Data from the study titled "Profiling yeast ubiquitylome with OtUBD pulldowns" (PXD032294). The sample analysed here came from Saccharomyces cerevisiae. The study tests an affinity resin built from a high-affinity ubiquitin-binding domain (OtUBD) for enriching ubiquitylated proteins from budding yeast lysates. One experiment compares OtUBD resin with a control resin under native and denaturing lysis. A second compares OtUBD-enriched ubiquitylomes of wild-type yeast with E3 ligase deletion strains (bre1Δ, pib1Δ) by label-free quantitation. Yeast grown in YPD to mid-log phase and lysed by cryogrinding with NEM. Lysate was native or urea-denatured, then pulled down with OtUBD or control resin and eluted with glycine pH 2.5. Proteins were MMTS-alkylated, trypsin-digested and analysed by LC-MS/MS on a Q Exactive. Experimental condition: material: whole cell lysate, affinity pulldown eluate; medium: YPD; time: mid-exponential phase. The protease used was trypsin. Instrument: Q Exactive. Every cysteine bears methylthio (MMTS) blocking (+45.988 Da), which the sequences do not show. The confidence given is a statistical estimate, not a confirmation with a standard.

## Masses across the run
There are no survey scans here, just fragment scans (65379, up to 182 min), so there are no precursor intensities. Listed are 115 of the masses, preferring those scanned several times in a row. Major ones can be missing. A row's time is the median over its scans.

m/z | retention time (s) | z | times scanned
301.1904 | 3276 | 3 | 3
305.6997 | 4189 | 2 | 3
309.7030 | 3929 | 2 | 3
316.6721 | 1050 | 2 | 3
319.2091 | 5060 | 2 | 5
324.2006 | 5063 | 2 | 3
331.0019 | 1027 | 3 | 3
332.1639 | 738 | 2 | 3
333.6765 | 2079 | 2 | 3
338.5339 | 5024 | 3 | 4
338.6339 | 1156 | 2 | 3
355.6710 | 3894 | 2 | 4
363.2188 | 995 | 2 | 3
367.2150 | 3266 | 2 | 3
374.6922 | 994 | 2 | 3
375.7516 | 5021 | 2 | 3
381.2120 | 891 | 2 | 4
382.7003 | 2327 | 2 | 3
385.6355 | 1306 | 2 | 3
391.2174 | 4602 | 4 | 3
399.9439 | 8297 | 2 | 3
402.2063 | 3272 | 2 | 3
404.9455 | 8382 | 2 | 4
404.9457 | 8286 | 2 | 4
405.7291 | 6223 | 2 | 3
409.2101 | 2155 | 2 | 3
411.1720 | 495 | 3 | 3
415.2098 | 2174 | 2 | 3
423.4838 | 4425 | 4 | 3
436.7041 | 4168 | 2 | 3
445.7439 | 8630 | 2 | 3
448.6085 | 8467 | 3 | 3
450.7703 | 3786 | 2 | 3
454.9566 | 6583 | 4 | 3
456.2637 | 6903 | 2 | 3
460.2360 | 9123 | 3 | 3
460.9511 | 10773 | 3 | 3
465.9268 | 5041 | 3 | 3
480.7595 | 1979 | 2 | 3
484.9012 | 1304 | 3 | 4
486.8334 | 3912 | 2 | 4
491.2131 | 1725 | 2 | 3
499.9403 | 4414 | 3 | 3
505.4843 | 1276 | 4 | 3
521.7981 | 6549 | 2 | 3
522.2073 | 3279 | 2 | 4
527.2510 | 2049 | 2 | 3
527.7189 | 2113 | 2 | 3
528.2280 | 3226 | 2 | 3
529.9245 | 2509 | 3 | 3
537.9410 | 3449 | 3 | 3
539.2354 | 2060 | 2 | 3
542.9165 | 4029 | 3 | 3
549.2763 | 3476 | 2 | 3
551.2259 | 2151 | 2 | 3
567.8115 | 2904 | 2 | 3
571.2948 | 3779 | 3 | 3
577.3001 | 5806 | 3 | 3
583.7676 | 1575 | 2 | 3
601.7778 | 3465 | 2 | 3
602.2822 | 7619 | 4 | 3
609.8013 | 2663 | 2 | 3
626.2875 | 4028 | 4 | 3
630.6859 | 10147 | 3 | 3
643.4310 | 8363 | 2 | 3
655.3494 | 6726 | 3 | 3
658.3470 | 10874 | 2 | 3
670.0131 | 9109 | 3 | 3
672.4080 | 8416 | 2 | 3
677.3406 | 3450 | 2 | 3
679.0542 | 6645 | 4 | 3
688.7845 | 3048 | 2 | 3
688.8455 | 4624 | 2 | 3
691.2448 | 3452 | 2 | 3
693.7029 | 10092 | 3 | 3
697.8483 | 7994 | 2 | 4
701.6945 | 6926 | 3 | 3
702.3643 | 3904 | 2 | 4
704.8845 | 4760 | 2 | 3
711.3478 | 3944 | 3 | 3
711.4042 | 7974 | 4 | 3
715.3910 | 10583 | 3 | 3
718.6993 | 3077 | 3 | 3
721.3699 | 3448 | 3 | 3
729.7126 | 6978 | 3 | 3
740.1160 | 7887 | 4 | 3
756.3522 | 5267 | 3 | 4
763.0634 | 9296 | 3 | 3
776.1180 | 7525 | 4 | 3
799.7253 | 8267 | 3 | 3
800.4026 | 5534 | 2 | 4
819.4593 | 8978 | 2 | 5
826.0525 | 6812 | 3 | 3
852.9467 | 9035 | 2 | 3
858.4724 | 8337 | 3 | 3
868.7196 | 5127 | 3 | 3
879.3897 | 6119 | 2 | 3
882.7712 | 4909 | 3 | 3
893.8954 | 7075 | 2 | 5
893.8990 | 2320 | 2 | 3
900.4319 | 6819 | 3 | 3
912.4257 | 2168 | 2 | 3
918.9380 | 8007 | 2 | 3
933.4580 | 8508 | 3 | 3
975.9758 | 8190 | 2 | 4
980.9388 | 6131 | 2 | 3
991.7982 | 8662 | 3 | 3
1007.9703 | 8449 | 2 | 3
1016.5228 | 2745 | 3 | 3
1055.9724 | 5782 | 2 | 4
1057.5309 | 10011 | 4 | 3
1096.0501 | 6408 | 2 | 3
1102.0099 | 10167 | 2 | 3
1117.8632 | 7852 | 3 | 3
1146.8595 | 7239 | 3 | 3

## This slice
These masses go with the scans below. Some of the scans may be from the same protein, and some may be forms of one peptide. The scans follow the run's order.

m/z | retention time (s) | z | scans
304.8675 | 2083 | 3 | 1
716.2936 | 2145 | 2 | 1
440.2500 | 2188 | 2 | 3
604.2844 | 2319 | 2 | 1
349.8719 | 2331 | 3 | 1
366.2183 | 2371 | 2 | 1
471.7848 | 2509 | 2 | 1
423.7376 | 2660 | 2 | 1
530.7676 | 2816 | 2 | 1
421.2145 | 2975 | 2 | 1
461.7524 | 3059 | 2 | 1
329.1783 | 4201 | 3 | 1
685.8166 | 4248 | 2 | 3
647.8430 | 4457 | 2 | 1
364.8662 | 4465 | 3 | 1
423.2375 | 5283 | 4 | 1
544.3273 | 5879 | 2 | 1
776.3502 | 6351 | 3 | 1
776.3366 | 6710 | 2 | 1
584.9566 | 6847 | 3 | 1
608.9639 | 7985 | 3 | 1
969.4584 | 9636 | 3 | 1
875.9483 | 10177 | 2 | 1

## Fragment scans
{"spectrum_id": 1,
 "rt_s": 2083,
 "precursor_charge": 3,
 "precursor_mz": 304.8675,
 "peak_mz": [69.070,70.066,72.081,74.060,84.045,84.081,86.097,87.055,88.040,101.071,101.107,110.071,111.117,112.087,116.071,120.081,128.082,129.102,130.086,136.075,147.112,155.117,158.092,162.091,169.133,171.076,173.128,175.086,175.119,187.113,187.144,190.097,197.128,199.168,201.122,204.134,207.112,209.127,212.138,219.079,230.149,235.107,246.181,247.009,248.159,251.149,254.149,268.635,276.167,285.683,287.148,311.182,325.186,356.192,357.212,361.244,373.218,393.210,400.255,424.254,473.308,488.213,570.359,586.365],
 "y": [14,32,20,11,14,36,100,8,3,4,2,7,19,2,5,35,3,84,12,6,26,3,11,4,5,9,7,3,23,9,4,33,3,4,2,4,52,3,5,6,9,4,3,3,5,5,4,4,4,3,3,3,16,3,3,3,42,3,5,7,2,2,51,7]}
Likeliest peptide: ITKPVQVK (fairly confident)
Source protein: Uncharacterized transporter YNL095C (YNL095C, P53932)
Peak annotations:
86.097,immonium L/I
129.102,y1-H2O
570.359,y5
84.081,immonium K-NH3
70.066,immonium P
147.112,y1
72.081,immonium V
325.186,int PVQ
84.045,immonium Q-NH3
130.086,y1-NH3
74.060,y1^2
424.254,int PVQV
400.255,y7^2
187.144,a2
101.071,immonium Q
357.212,y3-NH3
246.181,y2
197.128,b2-H2O
285.683,y5^2
473.308,y4
101.107,immonium K

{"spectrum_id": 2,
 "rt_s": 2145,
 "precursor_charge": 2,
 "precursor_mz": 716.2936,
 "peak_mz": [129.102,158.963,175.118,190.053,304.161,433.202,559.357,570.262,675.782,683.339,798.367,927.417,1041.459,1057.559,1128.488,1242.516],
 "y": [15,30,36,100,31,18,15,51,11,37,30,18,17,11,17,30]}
Likeliest peptide: [+42.0106]-M[+15.9949]NSNEDIHEER (confident)
Source protein: Probable GTPase-activating protein GYL1 (GYL1, Q04322)
Peak annotations:
190.053,b1
570.262,y4
683.339,y5
175.118,y1
304.161,y2
798.367,y6
433.202,y3
927.417,y7
1128.488,y9
1041.459,y8

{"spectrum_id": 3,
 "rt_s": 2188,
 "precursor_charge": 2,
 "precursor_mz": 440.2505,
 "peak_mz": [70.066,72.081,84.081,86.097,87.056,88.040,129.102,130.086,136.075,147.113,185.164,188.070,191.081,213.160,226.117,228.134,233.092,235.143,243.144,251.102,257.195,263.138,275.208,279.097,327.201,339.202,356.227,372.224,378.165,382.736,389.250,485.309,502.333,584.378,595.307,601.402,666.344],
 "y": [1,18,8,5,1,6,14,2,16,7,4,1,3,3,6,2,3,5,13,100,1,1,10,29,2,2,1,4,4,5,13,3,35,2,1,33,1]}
Likeliest peptide: DYVLNKK (confident)
Source protein: Fructose-bisphosphate aldolase (FBA1, P14540)
Peak annotations:
251.102,a2
502.333,y4
601.402,y5
279.097,b2
72.081,immonium V
136.075,immonium Y
129.102,y1-H2O
243.144,int NK
389.250,y3
275.208,y2
84.081,immonium K-NH3
147.113,y1
88.040,a1
382.736,y6^2
86.097,immonium L/I
235.143,int YV-CO
378.165,b3
372.224,y3-NH3
185.164,int VL-CO
213.160,int VL
485.309,y4-NH3
584.378,y5-NH3
327.201,int VLN
228.134,int LN
130.086,y1-NH3
263.138,int YV
87.056,immonium N
257.195,y2-H2O
356.227,int LNK

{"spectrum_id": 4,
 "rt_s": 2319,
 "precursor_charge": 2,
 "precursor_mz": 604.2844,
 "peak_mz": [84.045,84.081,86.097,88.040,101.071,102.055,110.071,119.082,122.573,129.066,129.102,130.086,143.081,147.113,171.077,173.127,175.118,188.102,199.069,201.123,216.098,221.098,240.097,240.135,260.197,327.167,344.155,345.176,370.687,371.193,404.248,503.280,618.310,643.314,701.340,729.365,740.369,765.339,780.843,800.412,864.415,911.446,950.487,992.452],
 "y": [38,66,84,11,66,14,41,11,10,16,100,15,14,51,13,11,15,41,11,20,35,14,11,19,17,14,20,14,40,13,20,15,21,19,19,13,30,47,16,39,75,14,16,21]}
Likeliest peptide: NTQVM[+15.9949]DENLK (confident)
Source protein: Probable GTPase-activating protein GYL1 (GYL1, Q04322)
Peak annotations:
129.102,y1-H2O
86.097,immonium L/I
864.415,y7
101.071,immonium Q
84.081,immonium K-NH3
147.113,y1
765.339,y6
188.102,a2
800.412,y7-CH4SO
84.045,immonium E-H2O
216.098,b2
618.310,y5
344.155,b3
260.197,y2
130.086,y1-NH3
503.280,y4
102.055,immonium E
88.040,immonium D
199.069,b2-NH3

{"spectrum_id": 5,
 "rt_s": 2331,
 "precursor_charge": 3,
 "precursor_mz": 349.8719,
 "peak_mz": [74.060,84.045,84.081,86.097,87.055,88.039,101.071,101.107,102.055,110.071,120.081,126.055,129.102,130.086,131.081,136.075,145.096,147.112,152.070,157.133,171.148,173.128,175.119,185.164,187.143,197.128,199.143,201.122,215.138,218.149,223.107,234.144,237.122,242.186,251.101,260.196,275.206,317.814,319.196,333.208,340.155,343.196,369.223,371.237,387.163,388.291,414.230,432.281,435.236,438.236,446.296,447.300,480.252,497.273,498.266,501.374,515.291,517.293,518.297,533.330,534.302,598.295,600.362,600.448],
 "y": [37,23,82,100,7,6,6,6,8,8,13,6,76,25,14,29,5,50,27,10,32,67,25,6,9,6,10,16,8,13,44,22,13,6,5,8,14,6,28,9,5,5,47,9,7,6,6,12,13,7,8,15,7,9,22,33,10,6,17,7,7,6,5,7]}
Likeliest peptide: KVDATTITAK (confident)
Source protein: External NADH-ubiquinone oxidoreductase 1, mitochondrial (NDE1, P40215)
Peak annotations:
86.097,immonium L/I
84.081,immonium K-NH3
129.102,y1-H2O
147.112,y1
74.060,y1^2
319.196,y3
130.086,y1-NH3
201.122,y2-NH3
218.149,y2
432.281,y4
497.273,b5-H2O
533.330,y5
414.230,b4
101.107,a1
88.039,immonium D
343.196,b3

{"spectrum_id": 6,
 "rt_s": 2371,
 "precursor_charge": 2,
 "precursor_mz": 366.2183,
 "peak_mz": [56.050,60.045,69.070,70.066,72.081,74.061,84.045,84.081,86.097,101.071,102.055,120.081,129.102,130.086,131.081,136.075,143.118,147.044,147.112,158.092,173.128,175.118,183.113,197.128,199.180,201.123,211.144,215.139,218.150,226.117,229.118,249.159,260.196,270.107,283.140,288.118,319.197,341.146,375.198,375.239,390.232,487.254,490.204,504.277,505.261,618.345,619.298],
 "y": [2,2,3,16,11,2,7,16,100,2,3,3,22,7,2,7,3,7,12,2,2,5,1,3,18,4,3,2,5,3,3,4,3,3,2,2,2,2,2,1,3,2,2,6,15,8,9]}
Likeliest peptide: LLDATAK (confident)
Source protein: Trehalose-phosphatase (TPS2, P31688)
Peak annotations:
86.097,immonium L/I
129.102,y1-H2O
199.180,a2
84.081,immonium K-NH3
505.261,y5
147.112,y1
618.345,y6
130.086,y1-NH3
218.150,y2
201.123,y2-NH3
390.232,y4
270.107,int DAT-H2O
229.118,int LD
319.197,y3
288.118,int DAT
74.061,immonium T
487.254,y5-H2O

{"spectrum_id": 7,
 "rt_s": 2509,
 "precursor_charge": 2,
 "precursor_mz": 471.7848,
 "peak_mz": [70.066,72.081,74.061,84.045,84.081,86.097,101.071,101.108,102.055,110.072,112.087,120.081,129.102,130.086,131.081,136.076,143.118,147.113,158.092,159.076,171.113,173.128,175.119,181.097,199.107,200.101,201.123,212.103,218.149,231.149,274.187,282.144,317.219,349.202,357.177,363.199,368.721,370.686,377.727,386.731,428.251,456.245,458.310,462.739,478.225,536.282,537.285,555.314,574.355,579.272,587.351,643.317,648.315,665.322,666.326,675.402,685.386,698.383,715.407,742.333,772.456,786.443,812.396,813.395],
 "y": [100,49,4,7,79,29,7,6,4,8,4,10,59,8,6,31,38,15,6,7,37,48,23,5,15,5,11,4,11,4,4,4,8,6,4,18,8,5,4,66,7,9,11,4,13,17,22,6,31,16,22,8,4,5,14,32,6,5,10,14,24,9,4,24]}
Likeliest peptide: VAPTTGVVAK (confident)
Source protein: External NADH-ubiquinone oxidoreductase 1, mitochondrial (NDE1, P40215)
Peak annotations:
70.066,immonium P
84.081,immonium K-NH3
386.731,y8^2
129.102,y1-H2O
72.081,immonium V
143.118,a2
171.113,b2
675.402,y7
574.355,y6
772.456,y8
147.113,y1
201.123,y2-NH3
218.149,y2
456.245,int PTTGV
130.086,y1-NH3
317.219,y3
555.314,int PTTGVV
101.108,immonium K
357.177,int PTTG
74.061,immonium T
377.727,y8-H2O^2
Likely also present: ASAQEAIVR, 2+, precursor 472.76. Ions: b2 159.076, y1 175.119, y2 274.187, y4 458.310, y5 587.351, y6 715.407, y7 786.443

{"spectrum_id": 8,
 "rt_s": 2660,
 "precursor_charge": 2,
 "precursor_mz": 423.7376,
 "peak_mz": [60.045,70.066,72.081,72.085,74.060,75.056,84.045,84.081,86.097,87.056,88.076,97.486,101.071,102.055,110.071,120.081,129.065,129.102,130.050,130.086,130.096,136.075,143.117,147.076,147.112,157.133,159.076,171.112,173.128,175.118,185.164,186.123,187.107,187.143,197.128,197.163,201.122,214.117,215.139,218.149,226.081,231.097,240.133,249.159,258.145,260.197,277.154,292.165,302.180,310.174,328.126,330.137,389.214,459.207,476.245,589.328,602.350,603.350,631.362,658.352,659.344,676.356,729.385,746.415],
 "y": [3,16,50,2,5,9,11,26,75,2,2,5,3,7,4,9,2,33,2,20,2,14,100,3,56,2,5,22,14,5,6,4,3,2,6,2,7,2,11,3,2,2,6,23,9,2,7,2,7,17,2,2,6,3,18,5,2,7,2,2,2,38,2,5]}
Likeliest peptide: GISLSGGQK (confident)
Source protein: Metal resistance protein YCF1 (YCF1, P39109) (or a close relative)
Peak annotations:
143.117,a2
86.097,immonium L/I
147.112,y1
676.356,y7
129.102,y1-H2O
84.081,immonium K-NH3
171.112,b2
130.086,y1-NH3
476.245,y5
173.128,int IS-CO
84.045,immonium Q-NH3
258.145,b3
201.122,int IS
389.214,y4
240.133,b3-H2O
589.328,y6
101.071,immonium Q
60.045,immonium S
658.352,y7-H2O
330.137,int SGGQ

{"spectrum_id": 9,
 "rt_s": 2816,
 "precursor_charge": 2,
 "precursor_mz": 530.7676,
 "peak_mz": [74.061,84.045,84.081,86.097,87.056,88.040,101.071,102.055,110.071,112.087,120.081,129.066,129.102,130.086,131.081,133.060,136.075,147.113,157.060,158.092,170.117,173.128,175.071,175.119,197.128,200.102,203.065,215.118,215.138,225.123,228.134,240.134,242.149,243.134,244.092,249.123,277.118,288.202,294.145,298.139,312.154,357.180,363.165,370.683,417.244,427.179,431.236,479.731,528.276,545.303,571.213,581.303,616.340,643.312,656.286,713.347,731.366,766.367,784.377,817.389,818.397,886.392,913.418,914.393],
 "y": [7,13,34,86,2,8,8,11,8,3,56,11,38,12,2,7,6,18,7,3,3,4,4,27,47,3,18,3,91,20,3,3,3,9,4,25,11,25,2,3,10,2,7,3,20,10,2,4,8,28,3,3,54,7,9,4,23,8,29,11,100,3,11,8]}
Likeliest peptide: EISDAQEIR (confident)
Source protein: External NADH-ubiquinone oxidoreductase 1, mitochondrial (NDE1, P40215)
Peak annotations:
818.397,y7
215.138,a2
86.097,immonium L/I
616.340,y5
545.303,y4
175.119,y1
288.202,y2
731.366,y6
225.123,b2-H2O
417.244,y3
203.065,int SD
84.045,immonium E-H2O
102.055,a1
312.154,b3-H2O
427.179,b4-H2O
243.134,b2
88.040,immonium D
101.071,immonium Q
528.276,y4-NH3
175.071,int SD-CO
112.087,immonium R-NH3
158.092,y1-NH3
200.102,int AQ
357.180,y6-H2O^2

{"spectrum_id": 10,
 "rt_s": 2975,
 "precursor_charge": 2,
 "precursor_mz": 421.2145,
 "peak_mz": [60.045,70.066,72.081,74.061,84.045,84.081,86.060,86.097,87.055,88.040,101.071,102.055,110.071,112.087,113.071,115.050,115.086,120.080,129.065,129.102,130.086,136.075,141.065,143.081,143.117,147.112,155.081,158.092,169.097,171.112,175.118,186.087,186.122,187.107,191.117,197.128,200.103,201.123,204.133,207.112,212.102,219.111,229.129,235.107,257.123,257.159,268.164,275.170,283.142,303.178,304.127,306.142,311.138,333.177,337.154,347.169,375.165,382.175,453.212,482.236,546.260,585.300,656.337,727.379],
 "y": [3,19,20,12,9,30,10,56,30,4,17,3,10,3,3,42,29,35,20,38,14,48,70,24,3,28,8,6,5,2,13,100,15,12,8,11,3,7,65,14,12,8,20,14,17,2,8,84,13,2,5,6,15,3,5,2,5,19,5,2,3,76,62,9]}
Likeliest peptide: GGAAYFAGK (confident)
Source protein: Fructose-bisphosphate aldolase (FBA1, P14540)
Peak annotations:
186.087,b3
275.170,y3
585.300,y5
204.133,y2
656.337,y6
136.075,immonium Y
115.050,b2
129.102,y1-H2O
120.080,immonium F
87.055,a2
84.081,immonium K-NH3
115.086,int AA-CO
147.112,y1
143.081,int AA
229.129,a4
129.065,int GA
382.175,int AYF
101.071,int GA-CO
257.123,b4
186.122,y2-H2O
311.138,int YF
235.107,int AY
207.112,int AY-CO
130.086,y1-NH3
283.142,int YF-CO
187.107,y2-NH3
727.379,y7
191.117,int FA-CO
219.111,int FA
306.142,int AAY
158.092,a3
453.212,int AAYF
200.103,int GAA
257.159,y3-H2O

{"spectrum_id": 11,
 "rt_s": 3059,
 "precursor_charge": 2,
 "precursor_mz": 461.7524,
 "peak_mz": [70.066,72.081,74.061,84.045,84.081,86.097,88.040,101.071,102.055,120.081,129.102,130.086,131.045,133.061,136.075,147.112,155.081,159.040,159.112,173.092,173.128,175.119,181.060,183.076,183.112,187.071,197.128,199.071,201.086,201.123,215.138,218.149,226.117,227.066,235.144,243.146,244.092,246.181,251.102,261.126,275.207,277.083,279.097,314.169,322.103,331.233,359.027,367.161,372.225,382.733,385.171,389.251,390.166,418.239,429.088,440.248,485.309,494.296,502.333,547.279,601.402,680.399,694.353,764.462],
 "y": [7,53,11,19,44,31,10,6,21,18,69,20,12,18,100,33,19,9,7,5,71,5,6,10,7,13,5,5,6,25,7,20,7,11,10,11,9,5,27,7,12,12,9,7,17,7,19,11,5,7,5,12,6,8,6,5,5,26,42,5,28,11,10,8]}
Relative to scan 3, the neutral mass is about 43.00 Da heavier. The peaks in common include that scan's y1, y2, y3, y4, y5 and y6^2. Moved by the same mass: scan 3's b2 to 322.103.
Likeliest peptide: [+43.0058]-DYVLNKK (fairly confident)
Source protein: Fructose-bisphosphate aldolase (FBA1, P14540)
Peak annotations:
136.075,immonium Y
129.102,y1-H2O
72.081,immonium V
84.081,immonium K-NH3
502.333,y4
147.112,y1
86.097,immonium L/I
601.402,y5
130.086,y1-NH3
322.103,b2
275.207,y2
389.251,y3
131.045,a1
88.040,immonium D
159.040,b1
764.462,y6
382.733,y6^2
485.309,y4-NH3
372.225,y3-NH3

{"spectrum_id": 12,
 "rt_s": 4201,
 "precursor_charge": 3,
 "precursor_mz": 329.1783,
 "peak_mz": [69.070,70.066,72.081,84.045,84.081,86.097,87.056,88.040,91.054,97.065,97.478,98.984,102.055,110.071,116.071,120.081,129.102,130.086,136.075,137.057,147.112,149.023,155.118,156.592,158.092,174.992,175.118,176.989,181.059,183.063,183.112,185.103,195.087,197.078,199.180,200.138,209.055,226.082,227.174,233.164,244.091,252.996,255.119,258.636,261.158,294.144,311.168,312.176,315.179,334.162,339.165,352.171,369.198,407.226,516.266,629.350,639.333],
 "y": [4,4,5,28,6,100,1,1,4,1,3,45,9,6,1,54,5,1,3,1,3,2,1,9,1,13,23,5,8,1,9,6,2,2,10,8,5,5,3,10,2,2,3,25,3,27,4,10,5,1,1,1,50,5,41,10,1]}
Likeliest peptide: ENILFGHR (confident)
Source protein: Metal resistance protein YCF1 (YCF1, P39109)
Peak annotations:
86.097,immonium L/I
120.081,immonium F
369.198,y3
516.266,y4
84.045,immonium E-H2O
258.636,y4^2
175.118,y1
233.164,int LF-CO
629.350,y5
199.180,int IL-CO
312.176,y2
156.592,y2^2
102.055,a1
110.071,immonium H
185.103,y3^2
226.082,b2-H2O
315.179,y5^2
261.158,int LF
227.174,int IL
244.091,b2
195.087,int GH
87.056,immonium N
352.171,y3-NH3
158.092,y1-NH3
339.165,b3-H2O

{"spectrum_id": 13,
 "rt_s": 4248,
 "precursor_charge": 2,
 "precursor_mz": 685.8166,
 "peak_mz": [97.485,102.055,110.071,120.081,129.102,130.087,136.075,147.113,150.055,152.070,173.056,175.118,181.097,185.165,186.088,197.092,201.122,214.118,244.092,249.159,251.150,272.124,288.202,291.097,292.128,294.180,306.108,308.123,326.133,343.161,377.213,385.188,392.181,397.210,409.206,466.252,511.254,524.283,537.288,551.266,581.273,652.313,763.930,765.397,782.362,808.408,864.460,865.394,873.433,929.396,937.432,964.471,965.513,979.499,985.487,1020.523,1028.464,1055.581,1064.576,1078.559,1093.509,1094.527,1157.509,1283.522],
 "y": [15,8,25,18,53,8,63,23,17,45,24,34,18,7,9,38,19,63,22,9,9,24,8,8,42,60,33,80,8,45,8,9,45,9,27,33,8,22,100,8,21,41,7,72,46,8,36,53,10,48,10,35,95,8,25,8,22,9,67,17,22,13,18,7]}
Likeliest peptide: VNEVM[+15.9949]EEFTTR (confident)
Source protein: Trehalose-phosphatase (TPS2, P31688)
Peak annotations:
214.118,b2
929.396,y7
782.362,y6
343.161,b3
197.092,b2-NH3
964.471,y8-CH4SO
175.118,y1
1028.464,y8
524.283,y4
1093.509,y9-CH4SO
120.081,immonium F
1157.509,y9
102.055,immonium E
377.213,y3
326.133,b3-NH3

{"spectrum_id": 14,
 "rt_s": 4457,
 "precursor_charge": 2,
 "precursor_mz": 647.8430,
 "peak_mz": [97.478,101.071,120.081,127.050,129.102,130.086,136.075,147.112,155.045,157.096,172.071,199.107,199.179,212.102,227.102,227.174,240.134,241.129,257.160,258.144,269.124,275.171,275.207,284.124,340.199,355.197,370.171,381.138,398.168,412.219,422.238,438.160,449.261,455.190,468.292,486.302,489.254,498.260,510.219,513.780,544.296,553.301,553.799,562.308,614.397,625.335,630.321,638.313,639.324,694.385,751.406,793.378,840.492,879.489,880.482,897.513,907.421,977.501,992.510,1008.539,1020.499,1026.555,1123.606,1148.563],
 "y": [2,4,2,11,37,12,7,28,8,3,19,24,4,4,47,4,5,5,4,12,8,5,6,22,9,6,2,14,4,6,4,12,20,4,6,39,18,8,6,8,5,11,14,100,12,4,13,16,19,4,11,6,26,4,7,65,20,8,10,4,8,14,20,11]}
Likeliest peptide: GNPEGPEKPNKK (confident)
Source protein: Fructose-bisphosphate aldolase (FBA1, P14540)
Peak annotations:
562.308,y10^2
897.513,y8
227.102,int PE
486.302,y4
129.102,y1-H2O
147.112,y1
840.492,y7
199.107,int PE-CO
284.124,int PEG
449.261,y8^2
1123.606,y10
639.324,prec-NH3^2
172.071,b2
638.313,int PEGPEK
381.138,b4-NH3
553.799,y10-NH3^2
1026.555,y9
438.160,b5-NH3
614.397,y5
130.086,y1-NH3
258.144,int EK
553.301,y10-H2O^2
1148.563,b11
340.199,int KPN
513.780,y9^2
269.124,b3
155.045,b2-NH3
880.482,y8-NH3
275.207,y2
412.219,int GPEK
468.292,y4-H2O
355.197,int PEK
510.219,int PEGPE
241.129,a3
240.134,int EK-H2O
694.385,int PEKPNK
455.190,b5
398.168,b4
1008.539,y9-H2O
212.102,int NP
370.171,a4

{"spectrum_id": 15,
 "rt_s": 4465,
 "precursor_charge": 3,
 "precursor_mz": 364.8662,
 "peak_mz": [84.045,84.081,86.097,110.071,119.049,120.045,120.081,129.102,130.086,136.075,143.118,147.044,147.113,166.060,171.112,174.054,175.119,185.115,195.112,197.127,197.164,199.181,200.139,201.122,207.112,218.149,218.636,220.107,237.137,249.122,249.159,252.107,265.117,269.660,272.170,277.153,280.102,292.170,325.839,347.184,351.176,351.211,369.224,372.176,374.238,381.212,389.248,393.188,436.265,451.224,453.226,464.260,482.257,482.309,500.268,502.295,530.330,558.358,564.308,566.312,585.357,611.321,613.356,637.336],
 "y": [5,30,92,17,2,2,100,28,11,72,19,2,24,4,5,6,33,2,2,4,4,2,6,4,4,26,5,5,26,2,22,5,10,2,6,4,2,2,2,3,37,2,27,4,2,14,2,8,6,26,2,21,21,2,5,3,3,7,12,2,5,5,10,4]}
Likeliest peptide: VHNLFTYAK (confident)
Source protein: Fructose-bisphosphate aldolase (FBA1, P14540)
Peak annotations:
120.081,immonium F
86.097,immonium L/I
136.075,immonium Y
351.176,b3
84.081,immonium K-NH3
129.102,y1-H2O
218.149,y2
237.137,b2
147.113,y1
464.260,b4
482.257,y4
110.071,immonium H
381.212,y3
130.086,y1-NH3
265.117,int TY
200.139,y2-H2O
436.265,a4
252.107,int HN
201.122,y2-NH3
249.122,int FT

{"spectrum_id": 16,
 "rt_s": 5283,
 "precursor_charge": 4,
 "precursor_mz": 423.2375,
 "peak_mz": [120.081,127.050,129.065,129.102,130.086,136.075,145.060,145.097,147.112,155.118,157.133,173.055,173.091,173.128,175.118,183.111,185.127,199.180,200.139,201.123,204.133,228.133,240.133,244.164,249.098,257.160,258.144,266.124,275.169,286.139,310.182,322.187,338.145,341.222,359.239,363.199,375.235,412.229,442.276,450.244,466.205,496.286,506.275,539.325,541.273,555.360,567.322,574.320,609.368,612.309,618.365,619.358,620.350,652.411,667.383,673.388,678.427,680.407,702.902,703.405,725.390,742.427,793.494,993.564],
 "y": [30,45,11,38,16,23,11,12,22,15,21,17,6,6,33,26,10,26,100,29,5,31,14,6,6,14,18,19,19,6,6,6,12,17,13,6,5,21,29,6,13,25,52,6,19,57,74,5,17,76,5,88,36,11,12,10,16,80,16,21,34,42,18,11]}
Likeliest peptide: GDIALRPEILAEHQK (confident)
Source protein: Fructose-bisphosphate aldolase (FBA1, P14540)
Peak annotations:
612.309,y5
129.102,y1-H2O
725.390,y6
147.112,y1
412.229,y3
703.405,y12^2 13C
275.169,y2
541.273,y4
258.144,a3
173.055,b2
702.902,y12^2
130.086,y1-NH3
257.160,y2-H2O
667.383,y11^2
145.060,a2
363.199,y6^2
286.139,b3

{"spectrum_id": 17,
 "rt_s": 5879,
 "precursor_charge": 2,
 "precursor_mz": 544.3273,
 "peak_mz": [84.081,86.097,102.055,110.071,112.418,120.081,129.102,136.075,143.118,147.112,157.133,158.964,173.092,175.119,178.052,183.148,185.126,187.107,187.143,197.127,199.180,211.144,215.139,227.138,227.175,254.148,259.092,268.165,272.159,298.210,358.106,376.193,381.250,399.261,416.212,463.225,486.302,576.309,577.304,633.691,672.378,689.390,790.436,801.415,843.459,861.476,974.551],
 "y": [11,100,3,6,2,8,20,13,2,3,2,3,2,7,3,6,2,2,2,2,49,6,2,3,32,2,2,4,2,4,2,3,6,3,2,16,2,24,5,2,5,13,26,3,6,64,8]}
Likeliest peptide: ILATLLSNSR (confident)
Source protein: Probable GTPase-activating protein GYL1 (GYL1, Q04322)
Peak annotations:
86.097,immonium L/I
861.476,y8
199.180,a2
227.175,b2
790.436,y7
576.309,y5
463.225,y4
689.390,y6
974.551,y9
175.119,y1
381.250,b4-H2O
843.459,y8-H2O
298.210,b3
399.261,b4
376.193,y3
187.143,int TL-CO
197.127,int TL-H2O
173.092,int AT
215.139,int TL
185.126,int LA
157.133,int LA-CO

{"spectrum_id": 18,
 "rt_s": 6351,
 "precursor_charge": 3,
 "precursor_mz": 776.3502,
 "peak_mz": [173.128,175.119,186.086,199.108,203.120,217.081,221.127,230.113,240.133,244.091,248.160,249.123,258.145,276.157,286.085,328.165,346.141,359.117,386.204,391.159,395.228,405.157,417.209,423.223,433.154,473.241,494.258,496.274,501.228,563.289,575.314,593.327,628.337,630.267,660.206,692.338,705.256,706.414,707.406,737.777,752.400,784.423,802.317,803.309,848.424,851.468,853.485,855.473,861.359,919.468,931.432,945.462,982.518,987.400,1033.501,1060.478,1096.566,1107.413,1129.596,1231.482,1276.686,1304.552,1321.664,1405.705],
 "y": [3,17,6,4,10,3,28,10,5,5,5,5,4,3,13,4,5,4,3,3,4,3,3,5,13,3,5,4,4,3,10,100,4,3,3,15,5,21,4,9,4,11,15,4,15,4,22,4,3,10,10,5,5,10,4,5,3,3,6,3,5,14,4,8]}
Likeliest peptide: KEQDEGDGQEDNEFIPTFTK (confident)
Source protein: 60S ribosome subunit biogenesis protein NOP8 (NOP8, Q08287)
Peak annotations:
593.327,y5
221.127,int TF-CO
853.485,y7
706.414,y6
802.317,b7
575.314,y5-H2O
987.400,b9
737.777,b13^2
186.086,int GQ
248.160,y2
249.123,int TF
244.091,int QD
982.518,y8
240.133,b2-H2O
496.274,y4
501.228,b4
199.108,int PT
395.228,y3
258.145,b2
359.117,int EDN
630.267,b5
1096.566,y9
1231.482,b11
386.204,b3
391.159,int NEF

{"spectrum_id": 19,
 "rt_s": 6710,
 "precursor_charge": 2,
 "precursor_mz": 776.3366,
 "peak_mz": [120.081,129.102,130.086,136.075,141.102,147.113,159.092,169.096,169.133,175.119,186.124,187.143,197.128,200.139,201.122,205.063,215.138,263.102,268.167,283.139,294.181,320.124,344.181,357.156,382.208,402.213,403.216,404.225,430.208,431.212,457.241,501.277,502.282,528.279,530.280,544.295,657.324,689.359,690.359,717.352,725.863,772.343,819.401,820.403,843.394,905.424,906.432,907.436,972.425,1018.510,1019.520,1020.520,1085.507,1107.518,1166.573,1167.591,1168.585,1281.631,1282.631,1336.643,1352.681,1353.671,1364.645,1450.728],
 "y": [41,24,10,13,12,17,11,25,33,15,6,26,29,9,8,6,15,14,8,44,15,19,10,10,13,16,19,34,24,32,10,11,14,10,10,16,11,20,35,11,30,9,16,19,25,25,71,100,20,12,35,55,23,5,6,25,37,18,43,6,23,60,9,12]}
Likeliest peptide: FDGM[+15.9949]LEADEAYFK (confident)
Source protein: Fructose-bisphosphate aldolase (FBA1, P14540)
Peak annotations:
120.081,immonium F
843.394,y7
129.102,y1-H2O
1085.507,y9
972.425,y8
320.124,b3
147.113,y1
294.181,y2
263.102,b2
136.075,immonium Y
657.324,y5
528.279,y4
457.241,y3
130.086,y1-NH3
772.343,y6

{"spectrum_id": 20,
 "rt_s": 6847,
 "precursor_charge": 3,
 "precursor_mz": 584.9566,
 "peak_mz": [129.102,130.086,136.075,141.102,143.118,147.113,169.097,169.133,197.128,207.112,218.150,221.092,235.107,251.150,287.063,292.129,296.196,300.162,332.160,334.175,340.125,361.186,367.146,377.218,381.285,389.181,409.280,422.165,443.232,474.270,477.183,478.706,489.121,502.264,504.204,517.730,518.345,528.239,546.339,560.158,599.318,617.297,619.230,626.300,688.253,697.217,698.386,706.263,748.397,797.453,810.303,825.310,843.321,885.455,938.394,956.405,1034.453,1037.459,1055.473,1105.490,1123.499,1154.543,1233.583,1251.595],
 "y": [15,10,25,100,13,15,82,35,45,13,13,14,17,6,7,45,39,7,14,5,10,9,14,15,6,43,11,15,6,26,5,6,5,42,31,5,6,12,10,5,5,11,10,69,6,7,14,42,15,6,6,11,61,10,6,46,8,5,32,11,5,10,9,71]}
Likeliest peptide: PAYGIPVVLHSDHCAK (confident)
Source protein: Fructose-bisphosphate aldolase (FBA1, P14540)
Peak annotations:
141.102,a2
169.097,b2
1251.595,y11
626.300,y11^2
843.321,y7
956.405,y8
197.128,int PV
292.129,int AYG
389.181,b4
502.264,b5
706.263,y6
296.196,int PVV
169.133,int PV-CO
1055.473,y9
504.204,y4
474.270,a5
136.075,immonium Y
235.107,int AY
422.165,y7^2
129.102,y1-H2O
147.113,y1
698.386,b7
367.146,y3
332.160,b3
221.092,int YG
207.112,int AY-CO
218.150,y2
528.239,y9^2
409.280,int IPVV
617.297,y11-H2O^2
825.310,y7-H2O
130.086,y1-NH3
619.230,y5
340.125,int HSD
546.339,int PVVLH
1154.543,y10
1233.583,y11-H2O
361.186,a4
287.063,int HC
938.394,y8-H2O
797.453,b8
688.253,y6-H2O
478.706,y8^2
251.150,int LH
489.121,int SDHC
599.318,b6
1037.459,y9-H2O
334.175,int YGI
477.183,int HSDH

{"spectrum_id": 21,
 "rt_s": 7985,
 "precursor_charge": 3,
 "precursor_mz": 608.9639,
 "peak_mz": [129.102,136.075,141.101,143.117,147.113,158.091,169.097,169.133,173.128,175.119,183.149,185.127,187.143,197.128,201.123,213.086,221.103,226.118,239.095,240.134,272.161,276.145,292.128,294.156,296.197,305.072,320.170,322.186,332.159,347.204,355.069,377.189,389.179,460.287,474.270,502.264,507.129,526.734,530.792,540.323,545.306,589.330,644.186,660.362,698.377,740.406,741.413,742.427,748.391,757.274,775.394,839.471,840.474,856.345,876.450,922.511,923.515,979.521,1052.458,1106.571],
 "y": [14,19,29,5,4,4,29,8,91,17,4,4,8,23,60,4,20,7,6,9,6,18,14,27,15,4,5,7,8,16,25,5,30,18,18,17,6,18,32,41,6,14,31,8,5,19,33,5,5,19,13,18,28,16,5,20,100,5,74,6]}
Likeliest peptide: SIAPAYGIPVVLHSDHC (confident)
Source protein: Fructose-bisphosphate aldolase (FBA1, P14540)
Peak annotations:
173.128,a2
1052.458,y9
201.123,b2
644.186,y5
389.179,int PAYG
757.274,y6
136.075,immonium Y
526.734,y9^2
502.264,int PAYGI
856.345,y7
296.197,int PVV
292.128,int AYG
240.134,int APA
332.159,int PAY
272.161,b3
507.129,y4
305.072,y2

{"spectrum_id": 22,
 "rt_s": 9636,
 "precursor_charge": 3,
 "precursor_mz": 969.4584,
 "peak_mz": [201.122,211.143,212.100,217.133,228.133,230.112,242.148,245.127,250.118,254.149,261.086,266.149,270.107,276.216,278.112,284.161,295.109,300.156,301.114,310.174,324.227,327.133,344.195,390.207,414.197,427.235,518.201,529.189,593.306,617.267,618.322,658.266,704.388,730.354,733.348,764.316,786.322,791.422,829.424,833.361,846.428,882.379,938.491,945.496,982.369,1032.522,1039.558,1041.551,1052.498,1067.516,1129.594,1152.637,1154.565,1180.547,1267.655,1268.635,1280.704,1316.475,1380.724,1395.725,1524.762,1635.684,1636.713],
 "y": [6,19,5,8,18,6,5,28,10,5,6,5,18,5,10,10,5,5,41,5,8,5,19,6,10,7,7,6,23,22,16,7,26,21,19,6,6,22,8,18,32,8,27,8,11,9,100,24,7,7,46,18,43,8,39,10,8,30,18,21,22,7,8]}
Likeliest peptide: SHM[+15.9949]SNFLCYGNPLILSEFSGSSNVLK (fairly confident)
Source protein: Trehalose-phosphatase (TPS2, P31688)
Peak annotations:
1154.565,y11
1267.655,y12
1316.475,b11
938.491,y9
704.388,y7
791.422,y8
1380.724,y13
833.361,b7
982.369,b8
324.227,int PLI
1067.516,y10

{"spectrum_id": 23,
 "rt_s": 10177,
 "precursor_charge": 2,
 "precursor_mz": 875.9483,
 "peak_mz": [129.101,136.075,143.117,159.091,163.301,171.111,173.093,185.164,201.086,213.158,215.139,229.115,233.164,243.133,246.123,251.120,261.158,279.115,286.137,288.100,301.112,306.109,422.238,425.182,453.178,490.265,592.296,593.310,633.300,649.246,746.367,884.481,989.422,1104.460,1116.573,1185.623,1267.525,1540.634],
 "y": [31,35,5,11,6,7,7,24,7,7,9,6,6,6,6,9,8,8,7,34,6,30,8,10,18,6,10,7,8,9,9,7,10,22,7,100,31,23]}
Likeliest peptide: SSMFLPGFFTTLFQK (fairly confident)
Source protein: Probable GTPase-activating protein GYL1 (GYL1, Q04322)
Peak annotations:
1185.623,y10
288.100,b3-H2O
129.101,y1-H2O
306.109,b3
453.178,b4
425.182,a4
422.238,y3
884.481,y7
593.310,y10^2
490.265,int TLFQ

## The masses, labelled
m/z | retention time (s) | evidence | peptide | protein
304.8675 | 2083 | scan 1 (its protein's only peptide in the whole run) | ITKPVQVK | YNL095C (rests on one peptide)
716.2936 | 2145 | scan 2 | [+42.0106]-M[+15.9949]NSNEDIHEER | GYL1
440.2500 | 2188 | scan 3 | DYVLNKK | FBA1
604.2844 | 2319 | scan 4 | NTQVM[+15.9949]DENLK | GYL1
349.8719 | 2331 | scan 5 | KVDATTITAK | NDE1
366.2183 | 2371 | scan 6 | LLDATAK | TPS2
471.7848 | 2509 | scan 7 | VAPTTGVVAK | NDE1
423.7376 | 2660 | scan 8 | GISLSGGQK | YCF1 (or a close relative)
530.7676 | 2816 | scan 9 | EISDAQEIR | NDE1
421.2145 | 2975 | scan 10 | GGAAYFAGK | FBA1
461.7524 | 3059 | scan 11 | [+43.0058]-DYVLNKK | FBA1
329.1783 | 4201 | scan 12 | ENILFGHR | YCF1
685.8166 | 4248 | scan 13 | VNEVM[+15.9949]EEFTTR | TPS2
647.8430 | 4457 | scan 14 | GNPEGPEKPNKK | FBA1
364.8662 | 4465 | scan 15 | VHNLFTYAK | FBA1
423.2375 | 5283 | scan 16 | GDIALRPEILAEHQK | FBA1
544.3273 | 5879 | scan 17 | ILATLLSNSR | GYL1
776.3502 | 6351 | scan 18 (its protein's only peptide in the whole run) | KEQDEGDGQEDNEFIPTFTK | NOP8 (rests on one peptide)
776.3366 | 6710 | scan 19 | FDGM[+15.9949]LEADEAYFK | FBA1
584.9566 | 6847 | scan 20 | PAYGIPVVLHSDHCAK | FBA1
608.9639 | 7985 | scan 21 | SIAPAYGIPVVLHSDHC | FBA1
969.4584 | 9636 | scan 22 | SHM[+15.9949]SNFLCYGNPLILSEFSGSSNVLK | TPS2
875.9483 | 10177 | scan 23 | SSMFLPGFFTTLFQK | GYL1

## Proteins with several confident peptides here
- Scans 2, 4, 17 and 23: 4 peptides of Probable GTPase-activating protein GYL1 (GYL1, Q04322). These scans cover residues 1-11, 445-459, 484-493 and 664-673 of its 720 residues.
- Scans 3, 10, 11, 14, 15, 16, 19, 20 and 21: 8 peptides of Fructose-bisphosphate aldolase (FBA1, P14540). These scans cover residues 19-27, 65-73, 96-114, 120-132, 232-246, 302-308 and 316-327 of its 359 residues.
- Scans 5, 7 and 9: 3 peptides of External NADH-ubiquinone oxidoreductase 1, mitochondrial (NDE1, P40215). These scans cover residues 51-60, 243-251 and 354-363 of its 560 residues.
- Scans 6, 13 and 22: 3 peptides of Trehalose-phosphatase (TPS2, P31688). These scans cover residues 276-282, 461-486 and 668-678 of its 896 residues.
- Scans 8 and 12: 2 peptides of Metal resistance protein YCF1 (YCF1, P39109). These scans cover residues 709-716 and 750-758 of its 1515 residues. 1 of the peptides could also come from a close relative.